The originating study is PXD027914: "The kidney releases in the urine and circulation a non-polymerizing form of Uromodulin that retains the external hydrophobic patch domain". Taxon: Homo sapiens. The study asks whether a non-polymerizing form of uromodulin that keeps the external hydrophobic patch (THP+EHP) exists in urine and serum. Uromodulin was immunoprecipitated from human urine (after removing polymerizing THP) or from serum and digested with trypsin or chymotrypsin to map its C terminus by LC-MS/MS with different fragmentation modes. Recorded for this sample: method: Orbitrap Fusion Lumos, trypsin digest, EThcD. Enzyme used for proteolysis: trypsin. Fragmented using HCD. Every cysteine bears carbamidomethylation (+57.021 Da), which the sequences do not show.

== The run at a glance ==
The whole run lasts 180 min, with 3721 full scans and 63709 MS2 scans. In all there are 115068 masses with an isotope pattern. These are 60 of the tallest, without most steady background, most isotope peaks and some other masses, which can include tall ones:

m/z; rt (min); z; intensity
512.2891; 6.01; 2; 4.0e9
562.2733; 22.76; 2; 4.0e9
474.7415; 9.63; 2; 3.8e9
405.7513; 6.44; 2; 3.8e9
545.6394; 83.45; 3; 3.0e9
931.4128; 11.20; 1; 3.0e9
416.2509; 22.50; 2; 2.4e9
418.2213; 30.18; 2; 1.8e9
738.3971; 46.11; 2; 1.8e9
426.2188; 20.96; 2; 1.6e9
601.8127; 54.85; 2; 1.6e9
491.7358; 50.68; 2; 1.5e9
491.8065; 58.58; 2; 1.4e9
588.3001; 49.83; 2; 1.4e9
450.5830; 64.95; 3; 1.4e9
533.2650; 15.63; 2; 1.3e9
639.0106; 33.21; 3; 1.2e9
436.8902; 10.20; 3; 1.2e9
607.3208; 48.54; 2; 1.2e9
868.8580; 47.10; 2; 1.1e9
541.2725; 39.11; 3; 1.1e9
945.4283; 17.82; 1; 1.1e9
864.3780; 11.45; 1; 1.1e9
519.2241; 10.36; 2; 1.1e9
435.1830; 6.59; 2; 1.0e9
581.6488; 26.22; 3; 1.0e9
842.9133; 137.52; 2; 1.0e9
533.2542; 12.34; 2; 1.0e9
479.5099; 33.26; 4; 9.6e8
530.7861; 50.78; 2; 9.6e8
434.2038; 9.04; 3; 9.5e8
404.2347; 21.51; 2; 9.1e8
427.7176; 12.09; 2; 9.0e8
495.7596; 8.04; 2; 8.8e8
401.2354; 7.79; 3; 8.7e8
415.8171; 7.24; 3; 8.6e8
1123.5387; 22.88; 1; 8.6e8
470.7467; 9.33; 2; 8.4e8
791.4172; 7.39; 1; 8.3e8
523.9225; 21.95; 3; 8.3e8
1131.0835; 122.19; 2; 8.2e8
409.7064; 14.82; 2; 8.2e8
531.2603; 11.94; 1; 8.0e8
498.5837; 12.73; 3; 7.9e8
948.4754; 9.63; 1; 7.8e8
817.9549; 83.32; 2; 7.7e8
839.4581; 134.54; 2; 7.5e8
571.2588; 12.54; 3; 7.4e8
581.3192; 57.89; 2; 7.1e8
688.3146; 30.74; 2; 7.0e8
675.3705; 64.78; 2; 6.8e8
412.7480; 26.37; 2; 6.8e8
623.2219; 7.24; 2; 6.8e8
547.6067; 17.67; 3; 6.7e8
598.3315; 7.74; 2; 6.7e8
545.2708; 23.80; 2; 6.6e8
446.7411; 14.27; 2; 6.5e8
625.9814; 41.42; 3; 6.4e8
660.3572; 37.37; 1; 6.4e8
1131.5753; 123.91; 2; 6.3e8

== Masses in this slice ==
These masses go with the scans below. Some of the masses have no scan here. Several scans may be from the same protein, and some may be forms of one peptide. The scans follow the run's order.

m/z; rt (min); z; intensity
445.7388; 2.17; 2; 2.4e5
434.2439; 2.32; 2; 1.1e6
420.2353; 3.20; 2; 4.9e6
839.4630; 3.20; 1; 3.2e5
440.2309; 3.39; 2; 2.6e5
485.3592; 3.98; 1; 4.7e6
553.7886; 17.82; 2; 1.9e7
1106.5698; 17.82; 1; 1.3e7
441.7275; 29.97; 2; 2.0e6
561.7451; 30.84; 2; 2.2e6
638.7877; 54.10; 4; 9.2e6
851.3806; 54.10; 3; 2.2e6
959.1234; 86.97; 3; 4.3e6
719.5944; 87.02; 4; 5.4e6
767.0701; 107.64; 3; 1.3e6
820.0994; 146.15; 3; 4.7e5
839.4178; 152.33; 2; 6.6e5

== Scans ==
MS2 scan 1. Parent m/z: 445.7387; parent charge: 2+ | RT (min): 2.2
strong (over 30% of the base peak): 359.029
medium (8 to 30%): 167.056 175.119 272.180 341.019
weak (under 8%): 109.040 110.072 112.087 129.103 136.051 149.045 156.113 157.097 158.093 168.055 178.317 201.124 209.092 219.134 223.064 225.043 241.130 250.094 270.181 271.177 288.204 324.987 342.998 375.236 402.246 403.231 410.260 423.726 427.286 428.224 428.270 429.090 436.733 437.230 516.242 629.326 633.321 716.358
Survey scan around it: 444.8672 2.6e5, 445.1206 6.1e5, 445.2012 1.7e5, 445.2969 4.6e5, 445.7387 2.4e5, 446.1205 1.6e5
Plausible peptides: {"TREELSR": 0.45}
Source protein: Collagen alpha-3(VI) chain (COL6A3, P12111), if the peptide is right
Interpreted peaks: 112.087 -> R-NH3 immonium | 158.093 -> y1-NH3 | 175.119 -> y1 | 241.130 -> b2-NH3 | 375.236 -> y3 | 436.733 -> precursor-H2O^2 | 437.230 -> precursor-NH3^2 | 516.242 -> b4 | 629.326 -> b5 | 633.321 -> y5 | 716.358 -> b6

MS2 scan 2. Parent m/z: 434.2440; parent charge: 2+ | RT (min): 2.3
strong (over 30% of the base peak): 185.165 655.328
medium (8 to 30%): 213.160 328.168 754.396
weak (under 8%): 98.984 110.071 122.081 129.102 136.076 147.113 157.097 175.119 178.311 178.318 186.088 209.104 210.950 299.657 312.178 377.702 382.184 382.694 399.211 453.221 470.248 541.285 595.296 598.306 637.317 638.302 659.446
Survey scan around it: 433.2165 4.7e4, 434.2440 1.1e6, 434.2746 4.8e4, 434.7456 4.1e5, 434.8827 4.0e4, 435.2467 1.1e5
Plausible peptides: {"LVGGAASHR": 0.99}
Source protein: Nicotinate-nucleotide pyrophosphorylase [carboxylating] (QPRT, Q15274)
Interpreted peaks: 110.071 -> H immonium | 129.102 -> int(VG-CO) | 157.097 -> int(VG) | 175.119 -> y1 | 185.165 -> a2 | 186.088 -> int(GGA) | 213.160 -> b2 | 299.657 -> y6^2 | 312.178 -> y2 | 328.168 -> y7^2 | 377.702 -> y8^2 | 382.184 -> y3-NH3 | 399.211 -> y3 | 453.221 -> y4-NH3 | 470.248 -> y4 | 541.285 -> y5 | 598.306 -> y6 | 637.317 -> y7-H2O | 638.302 -> y7-NH3 | 655.328 -> y7 | 754.396 -> y8

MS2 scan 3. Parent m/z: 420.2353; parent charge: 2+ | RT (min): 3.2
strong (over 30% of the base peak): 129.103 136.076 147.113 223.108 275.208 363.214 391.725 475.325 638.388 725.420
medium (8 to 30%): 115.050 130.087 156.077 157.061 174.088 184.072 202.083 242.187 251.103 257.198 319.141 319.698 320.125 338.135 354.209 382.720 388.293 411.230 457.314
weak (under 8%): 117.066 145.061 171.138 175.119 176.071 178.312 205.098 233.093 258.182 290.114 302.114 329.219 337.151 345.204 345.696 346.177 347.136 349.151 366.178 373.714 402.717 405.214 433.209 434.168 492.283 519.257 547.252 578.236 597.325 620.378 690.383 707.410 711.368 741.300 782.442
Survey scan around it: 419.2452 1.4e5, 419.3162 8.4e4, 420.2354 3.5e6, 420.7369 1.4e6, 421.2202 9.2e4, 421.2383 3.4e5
Plausible peptides: {"GGSYSLKK": 0.99}
Source protein: Angiopoietin-related protein 2 (ANGPTL2, Q9UKU9)
Interpreted peaks: 115.050 -> b2 | 117.066 -> int(GS-CO) | 129.103 -> y1-H2O | 130.087 -> y1-NH3 | 136.076 -> Y immonium | 145.061 -> int(GS) | 147.113 -> y1 | 174.088 -> a3 | 184.072 -> b3-H2O | 202.083 -> b3 | 223.108 -> int(SY-CO) | 233.093 -> int(SY-H2O) | 242.187 -> int(LK) | 251.103 -> int(SY) | 257.198 -> y2-H2O | 258.182 -> y2-NH3 | 275.208 -> y2 | 319.698 -> y5^2 | 320.125 -> int(SYS-H2O) | 329.219 -> int(SLK) | 338.135 -> int(SYS) | 347.136 -> b4-H2O | 354.209 -> y6-H2O^2 | 363.214 -> y6^2 | 382.720 -> y7-H2O^2 | 388.293 -> y3 | 391.725 -> y7^2 | 411.230 -> precursor-H2O^2 | 434.168 -> b5-H2O | 457.314 -> y4-H2O | 475.325 -> y4 | 492.283 -> int(YSLK) | 547.252 -> b6-H2O | 620.378 -> y5-H2O | 638.388 -> y5 | 707.410 -> y6-H2O | 725.420 -> y6 | 782.442 -> y7

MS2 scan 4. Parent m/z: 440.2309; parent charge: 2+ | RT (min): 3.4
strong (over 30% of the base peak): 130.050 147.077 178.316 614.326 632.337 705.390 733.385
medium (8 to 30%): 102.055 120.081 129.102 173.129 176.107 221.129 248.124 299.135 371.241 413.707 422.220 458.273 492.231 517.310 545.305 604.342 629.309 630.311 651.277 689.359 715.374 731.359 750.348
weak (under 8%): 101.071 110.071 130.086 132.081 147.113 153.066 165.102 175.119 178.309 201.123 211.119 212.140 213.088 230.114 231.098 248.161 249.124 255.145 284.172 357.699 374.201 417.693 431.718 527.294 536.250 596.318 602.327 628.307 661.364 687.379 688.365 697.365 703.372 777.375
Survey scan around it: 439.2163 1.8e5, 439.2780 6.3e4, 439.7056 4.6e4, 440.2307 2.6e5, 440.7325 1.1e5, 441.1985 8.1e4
Plausible peptides: {"RTLSSSTQ": 0.99}
Source protein: Heat shock 70 kDa protein 1A (HSPA1A, P0DMV8) (or a close relative)
Interpreted peaks: 101.071 -> Q immonium | 130.050 -> y1-NH3 | 147.077 -> y1 | 173.129 -> int(LS-CO) | 201.123 -> int(LS) | 221.129 -> b4-NH3^2 | 230.114 -> y2-H2O | 231.098 -> y2-NH3 | 248.124 -> y2 | 371.241 -> b3 | 431.718 -> precursor-NH3^2 | 458.273 -> b4 | 517.310 -> a5 | 527.294 -> b5-H2O | 545.305 -> b5 | 604.342 -> a6 | 614.326 -> b6-H2O | 632.337 -> b6 | 705.390 -> a7 | 715.374 -> b7-H2O | 733.385 -> b7

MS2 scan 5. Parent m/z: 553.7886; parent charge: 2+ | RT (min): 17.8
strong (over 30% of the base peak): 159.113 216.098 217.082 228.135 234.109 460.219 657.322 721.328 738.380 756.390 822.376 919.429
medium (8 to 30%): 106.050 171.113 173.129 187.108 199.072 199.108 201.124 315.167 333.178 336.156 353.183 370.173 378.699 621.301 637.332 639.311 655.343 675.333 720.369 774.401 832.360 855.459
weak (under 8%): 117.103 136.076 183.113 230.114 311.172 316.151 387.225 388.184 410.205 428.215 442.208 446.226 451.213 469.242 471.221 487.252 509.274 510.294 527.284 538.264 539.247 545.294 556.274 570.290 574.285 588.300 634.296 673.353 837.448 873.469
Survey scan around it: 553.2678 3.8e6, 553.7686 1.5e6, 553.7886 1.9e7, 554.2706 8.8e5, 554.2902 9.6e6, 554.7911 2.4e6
Plausible peptides: {"VTQGTTSVVQS": 0.99}
Interpreted peaks: 106.050 -> y1 | 173.129 -> a2 | 183.113 -> b2-H2O | 201.124 -> b2 | 216.098 -> y2-H2O | 217.082 -> y2-NH3 | 234.109 -> y2 | 311.172 -> b3-H2O | 315.167 -> y3-H2O | 316.151 -> y3-NH3 | 333.178 -> y3 | 387.225 -> int(TSVV) | 388.184 -> int(TQGT) | 469.242 -> b5-H2O | 487.252 -> b5 | 570.290 -> b6-H2O | 588.300 -> b6 | 657.322 -> b7-H2O | 675.333 -> b7 | 756.390 -> b8-H2O | 774.401 -> b8 | 855.459 -> b9-H2O | 873.469 -> b9

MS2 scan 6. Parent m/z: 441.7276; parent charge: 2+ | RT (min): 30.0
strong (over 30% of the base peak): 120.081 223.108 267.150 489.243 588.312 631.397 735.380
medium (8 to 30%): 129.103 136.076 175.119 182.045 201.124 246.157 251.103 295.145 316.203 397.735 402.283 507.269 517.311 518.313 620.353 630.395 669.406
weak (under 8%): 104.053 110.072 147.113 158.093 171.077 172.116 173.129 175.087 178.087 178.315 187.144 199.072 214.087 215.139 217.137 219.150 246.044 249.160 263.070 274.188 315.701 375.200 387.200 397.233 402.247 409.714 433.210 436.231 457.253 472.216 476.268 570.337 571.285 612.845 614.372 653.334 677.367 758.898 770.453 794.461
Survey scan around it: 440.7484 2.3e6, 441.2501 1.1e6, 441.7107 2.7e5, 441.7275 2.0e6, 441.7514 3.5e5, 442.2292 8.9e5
Plausible peptides: {"FFVNEAR": 0.99}
Source protein: Gamma-glutamyl hydrolase (GGH, Q92820)
Interpreted peaks: 120.081 -> F immonium | 158.093 -> y1-NH3 | 175.119 -> y1 | 246.157 -> y2 | 267.150 -> a2 | 295.145 -> b2 | 375.200 -> y3 | 472.216 -> y4-NH3 | 489.243 -> y4 | 571.285 -> y5-NH3 | 588.312 -> y5 | 735.380 -> y6

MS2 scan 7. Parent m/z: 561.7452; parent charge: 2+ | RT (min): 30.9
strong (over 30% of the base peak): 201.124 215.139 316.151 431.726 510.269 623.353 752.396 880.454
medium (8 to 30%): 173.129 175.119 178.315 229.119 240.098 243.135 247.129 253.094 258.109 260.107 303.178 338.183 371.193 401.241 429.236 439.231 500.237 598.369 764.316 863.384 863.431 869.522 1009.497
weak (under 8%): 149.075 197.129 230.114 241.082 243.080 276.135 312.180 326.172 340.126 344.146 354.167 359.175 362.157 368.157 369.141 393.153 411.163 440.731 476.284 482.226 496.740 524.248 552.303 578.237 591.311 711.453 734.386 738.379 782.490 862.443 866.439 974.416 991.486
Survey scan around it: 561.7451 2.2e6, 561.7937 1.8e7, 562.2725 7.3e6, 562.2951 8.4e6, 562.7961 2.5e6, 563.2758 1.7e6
Plausible peptides: {"MQVWCDQR": 0.90}
Source protein: Angiopoietin-related protein 2 (ANGPTL2, Q9UKU9)
Interpreted peaks: 175.119 -> y1 | 243.080 -> b2-NH3 | 260.107 -> b2 | 303.178 -> y2 | 359.175 -> b3 | 578.237 -> y4 | 764.316 -> y5 | 863.384 -> y6 | 974.416 -> y7-NH3
Probable co-eluting peptide: LEQEIATYR, charge 2, m/z 561.79; its peaks: 243.135 -> b2 | 338.183 -> y2 | 371.193 -> b3 | 439.231 -> y3 | 500.237 -> b4 | 510.269 -> y4 | 623.353 -> y5 | 752.396 -> y6 | 880.454 -> y7 | 1009.497 -> y8

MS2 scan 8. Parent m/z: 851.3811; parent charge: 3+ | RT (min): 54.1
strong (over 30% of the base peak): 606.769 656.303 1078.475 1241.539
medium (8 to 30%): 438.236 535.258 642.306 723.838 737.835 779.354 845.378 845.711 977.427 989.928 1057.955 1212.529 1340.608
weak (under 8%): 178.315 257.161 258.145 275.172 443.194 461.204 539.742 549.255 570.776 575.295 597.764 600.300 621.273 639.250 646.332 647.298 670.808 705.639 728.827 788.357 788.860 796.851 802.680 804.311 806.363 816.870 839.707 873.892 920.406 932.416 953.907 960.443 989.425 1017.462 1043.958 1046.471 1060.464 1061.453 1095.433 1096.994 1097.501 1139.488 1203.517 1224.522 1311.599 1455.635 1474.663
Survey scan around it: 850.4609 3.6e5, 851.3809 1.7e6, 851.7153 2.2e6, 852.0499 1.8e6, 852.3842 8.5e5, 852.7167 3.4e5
Plausible peptides: {"(-17.03)-QFTTLDRDHDVYTGNCAHYQK": 0.99}
Source protein: Angiopoietin-related protein 2 (ANGPTL2, Q9UKU9)
Interpreted peaks: 257.161 -> y2-H2O | 258.145 -> y2-NH3 | 275.172 -> y2 | 438.236 -> y3 | 443.194 -> b4-H2O | 461.204 -> b4 | 539.742 -> y9^2 | 549.255 -> b9^2 | 575.295 -> y4 | 597.764 -> b10-H2O^2 | 606.769 -> b10^2 | 621.273 -> y10^2 | 646.332 -> y5 | 647.298 -> b11-H2O^2 | 656.303 -> b11^2 | 670.808 -> y11^2 | 728.827 -> b12-H2O^2 | 737.835 -> b12^2 | 779.354 -> b13-H2O^2 | 788.357 -> b13^2 | 788.860 -> b13^2 13C | 796.851 -> y13^2 | 806.363 -> y6 | 816.870 -> b14^2 | 845.378 -> precursor-H2O^3 | 845.711 -> precursor-NH3^3 | 873.892 -> b15^2 | 920.406 -> y7 | 932.416 -> y15^2 | 953.907 -> b16^2 | 960.443 -> b8 | 977.427 -> y8 | 989.425 -> b17^2 | 989.928 -> y16^2 | 1046.471 -> y17^2 | 1057.955 -> b18^2 | 1060.464 -> y9-H2O | 1061.453 -> y9-NH3 | 1078.475 -> y9 | 1096.994 -> y18^2 | 1097.501 -> b9 | 1139.488 -> b19^2 | 1203.517 -> b20^2 | 1212.529 -> b10 | 1224.522 -> y10-NH3 | 1241.539 -> y10 | 1311.599 -> b11 | 1340.608 -> y11 | 1455.635 -> y12 | 1474.663 -> b12

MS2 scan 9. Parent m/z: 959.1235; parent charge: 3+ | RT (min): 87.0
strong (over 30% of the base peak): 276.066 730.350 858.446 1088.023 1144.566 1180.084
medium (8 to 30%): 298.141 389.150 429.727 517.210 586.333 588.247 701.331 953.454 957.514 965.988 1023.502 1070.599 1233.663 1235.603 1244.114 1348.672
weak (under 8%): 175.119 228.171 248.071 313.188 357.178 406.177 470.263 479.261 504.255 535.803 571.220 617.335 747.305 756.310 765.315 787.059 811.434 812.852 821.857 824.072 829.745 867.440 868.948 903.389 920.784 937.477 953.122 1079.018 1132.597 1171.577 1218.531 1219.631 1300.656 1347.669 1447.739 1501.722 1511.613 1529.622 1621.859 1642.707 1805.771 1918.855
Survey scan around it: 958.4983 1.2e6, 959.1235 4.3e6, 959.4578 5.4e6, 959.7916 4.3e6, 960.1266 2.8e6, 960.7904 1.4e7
Plausible peptides: {"DCLQALEDGHDTSSIYLVKPENTNR": 0.99}
Source protein: Angiopoietin-related protein 2 (ANGPTL2, Q9UKU9)
Interpreted peaks: 175.119 -> y1 | 228.171 -> int(VK) | 248.071 -> a2 | 276.066 -> b2 | 313.188 -> int(LQA) | 389.150 -> b3 | 429.727 -> y7^2 | 479.261 -> y8^2 | 504.255 -> y4 | 517.210 -> b4 | 535.803 -> y9^2 | 571.220 -> b5-NH3 | 588.247 -> b5 | 617.335 -> y10^2 | 701.331 -> b6 | 730.350 -> y6 | 756.310 -> b14-H2O^2 | 765.315 -> b14^2 | 811.434 -> y14^2 | 812.852 -> b15-H2O^2 | 821.857 -> b15^2 | 829.745 -> y22^3 | 858.446 -> y7 | 867.440 -> y23^3 | 868.948 -> y15^2 | 903.389 -> b16^2 | 920.784 -> y24^3 | 937.477 -> y16^2 | 953.122 -> precursor-H2O^3 | 953.454 -> precursor-NH3^3 | 957.514 -> y8 | 965.988 -> y17^2 | 1023.502 -> y18^2 | 1070.599 -> y9 | 1079.018 -> y19-H2O^2 | 1088.023 -> y19^2 | 1144.566 -> y20^2 | 1171.577 -> y21-NH3^2 | 1180.084 -> y21^2 | 1233.663 -> y10 | 1235.603 -> y22-NH3^2 | 1244.114 -> y22^2 | 1300.656 -> y23^2 | 1511.613 -> b14-H2O | 1529.622 -> b14 | 1621.859 -> y14 | 1642.707 -> b15 | 1805.771 -> b16 | 1918.855 -> b17

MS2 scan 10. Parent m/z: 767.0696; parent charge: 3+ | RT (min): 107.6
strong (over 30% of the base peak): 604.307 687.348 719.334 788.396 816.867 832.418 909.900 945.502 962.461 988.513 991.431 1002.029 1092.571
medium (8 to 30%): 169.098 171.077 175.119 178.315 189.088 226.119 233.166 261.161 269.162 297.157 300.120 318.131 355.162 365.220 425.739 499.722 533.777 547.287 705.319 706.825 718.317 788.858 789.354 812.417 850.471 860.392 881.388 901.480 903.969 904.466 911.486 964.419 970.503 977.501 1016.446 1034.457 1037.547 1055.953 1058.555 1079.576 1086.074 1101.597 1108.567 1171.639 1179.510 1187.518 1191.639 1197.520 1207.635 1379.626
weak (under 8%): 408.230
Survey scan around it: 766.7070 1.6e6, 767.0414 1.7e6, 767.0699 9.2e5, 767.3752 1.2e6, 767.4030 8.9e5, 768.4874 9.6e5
Plausible peptides: {"GAPAPVSGEKDVVFLLDGSEGVR": 0.99}
Source protein: Collagen alpha-3(VI) chain (COL6A3, P12111)
Interpreted peaks: 175.119 -> y1 | 226.119 -> b3 | 269.162 -> a4 | 297.157 -> b4 | 365.220 -> int(PAPV) | 547.287 -> y5 | 604.307 -> y6 | 719.334 -> y7 | 832.418 -> y8 | 903.969 -> y17^2 | 904.466 -> y17^2 13C | 945.502 -> y9 | 1002.029 -> y19^2 | 1037.547 -> y20^2 | 1086.074 -> y21^2 | 1092.571 -> y10 | 1108.567 -> b12 | 1191.639 -> y11 | 1207.635 -> b13

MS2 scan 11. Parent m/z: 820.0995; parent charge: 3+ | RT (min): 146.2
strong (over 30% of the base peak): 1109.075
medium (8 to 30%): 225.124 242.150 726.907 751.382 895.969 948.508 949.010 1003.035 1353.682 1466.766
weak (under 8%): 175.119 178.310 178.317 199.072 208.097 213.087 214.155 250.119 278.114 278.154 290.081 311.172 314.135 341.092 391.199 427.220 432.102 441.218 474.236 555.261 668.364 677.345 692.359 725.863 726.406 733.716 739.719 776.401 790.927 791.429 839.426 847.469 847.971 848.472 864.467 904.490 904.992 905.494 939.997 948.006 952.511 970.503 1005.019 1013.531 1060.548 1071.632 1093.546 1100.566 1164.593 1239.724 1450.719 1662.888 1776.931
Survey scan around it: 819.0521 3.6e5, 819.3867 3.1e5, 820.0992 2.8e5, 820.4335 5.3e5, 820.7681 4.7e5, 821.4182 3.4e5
Plausible peptides: {"IQPDTIIQVWREDIPVNYMK": 0.99}
Source protein: Beta-hexosaminidase subunit alpha (HEXA, P06865)
Interpreted peaks: 213.087 -> int(PD) | 214.155 -> a2 | 225.124 -> b2-NH3 | 242.150 -> b2 | 250.119 -> int(NY-CO) | 278.114 -> int(NY) | 278.154 -> y2 | 311.172 -> int(PVN) | 314.135 -> int(PDT) | 427.220 -> int(PDTI) | 441.218 -> y3 | 474.236 -> int(PVNY) | 555.261 -> y4 | 668.364 -> b6 | 725.863 -> y11^2 | 739.719 -> y18^3 | 751.382 -> y6 | 839.426 -> y13^2 | 864.467 -> y7 | 895.969 -> y14^2 | 952.511 -> b16^2 | 1003.035 -> y16^2 | 1060.548 -> y17^2 | 1100.566 -> y18-NH3^2 | 1109.075 -> y18^2 | 1164.593 -> y19-NH3^2 | 1450.719 -> y11

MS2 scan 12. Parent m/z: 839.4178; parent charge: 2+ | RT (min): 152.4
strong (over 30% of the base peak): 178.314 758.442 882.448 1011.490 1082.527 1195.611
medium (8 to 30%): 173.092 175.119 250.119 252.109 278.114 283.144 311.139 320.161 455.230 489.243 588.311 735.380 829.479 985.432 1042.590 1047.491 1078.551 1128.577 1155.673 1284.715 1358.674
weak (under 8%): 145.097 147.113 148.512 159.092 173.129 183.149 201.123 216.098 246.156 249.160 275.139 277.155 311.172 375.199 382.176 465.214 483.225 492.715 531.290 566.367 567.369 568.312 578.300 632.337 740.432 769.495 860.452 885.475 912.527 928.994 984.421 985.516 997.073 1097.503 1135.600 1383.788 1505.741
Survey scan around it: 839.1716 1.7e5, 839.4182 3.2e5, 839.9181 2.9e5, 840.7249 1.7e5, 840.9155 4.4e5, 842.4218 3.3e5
Compared with scan 6, the neutral mass is about 795.38 Da heavier. Shared peaks include that scan's y1, y2, y3, y4, y5 and y6.
Plausible peptides: {"TAFYLAEFFVNEAR": 0.99}
Source protein: Gamma-glutamyl hydrolase (GGH, Q92820)
Interpreted peaks: 145.097 -> a2 | 173.092 -> b2 | 175.119 -> y1 | 246.156 -> y2 | 249.160 -> int(YL-CO) | 277.155 -> int(YL) | 283.144 -> int(FY-CO) | 311.139 -> int(FY) | 320.161 -> b3 | 375.199 -> y3 | 382.176 -> int(AFY) | 455.230 -> a4 | 465.214 -> b4-H2O | 483.225 -> b4 | 489.243 -> y4 | 578.300 -> b5-H2O | 588.311 -> y5 | 735.380 -> y6 | 882.448 -> y7 | 1011.490 -> y8 | 1082.527 -> y9 | 1195.611 -> y10 | 1358.674 -> y11 | 1505.741 -> y12

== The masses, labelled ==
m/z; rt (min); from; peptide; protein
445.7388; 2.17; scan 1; TREELSR (only a guess); COL6A3, if the peptide is right
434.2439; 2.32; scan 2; LVGGAASHR; QPRT
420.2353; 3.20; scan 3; GGSYSLKK; ANGPTL2
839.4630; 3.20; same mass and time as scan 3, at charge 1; GGSYSLKK; ANGPTL2
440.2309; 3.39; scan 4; RTLSSSTQ; HSPA1A (or a close relative)
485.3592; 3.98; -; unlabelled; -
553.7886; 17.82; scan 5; VTQGTTSVVQS; -
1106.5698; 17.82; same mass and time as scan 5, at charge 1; VTQGTTSVVQS; -
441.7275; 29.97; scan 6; FFVNEAR; GGH
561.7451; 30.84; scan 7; MQVWCDQR; ANGPTL2
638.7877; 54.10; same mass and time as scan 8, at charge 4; (-17.03)-QFTTLDRDHDVYTGNCAHYQK; ANGPTL2
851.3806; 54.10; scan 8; (-17.03)-QFTTLDRDHDVYTGNCAHYQK; ANGPTL2
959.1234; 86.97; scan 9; DCLQALEDGHDTSSIYLVKPENTNR; ANGPTL2
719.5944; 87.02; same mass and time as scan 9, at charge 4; DCLQALEDGHDTSSIYLVKPENTNR; ANGPTL2
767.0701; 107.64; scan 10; GAPAPVSGEKDVVFLLDGSEGVR; COL6A3
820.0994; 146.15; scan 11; IQPDTIIQVWREDIPVNYMK; HEXA
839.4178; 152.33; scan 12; TAFYLAEFFVNEAR; GGH

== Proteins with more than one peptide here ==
- Scans 3, 7, 8 and 9: 4 peptides of Angiopoietin-related protein 2 (ANGPTL2, Q9UKU9). These scans cover residues 277-301, 303-310, 415-435 and 473-480 of its 493 residues.
- Scans 6 and 12: 2 peptides of Gamma-glutamyl hydrolase (GGH, Q92820). These scans cover residues 267-280 of its 318 residues.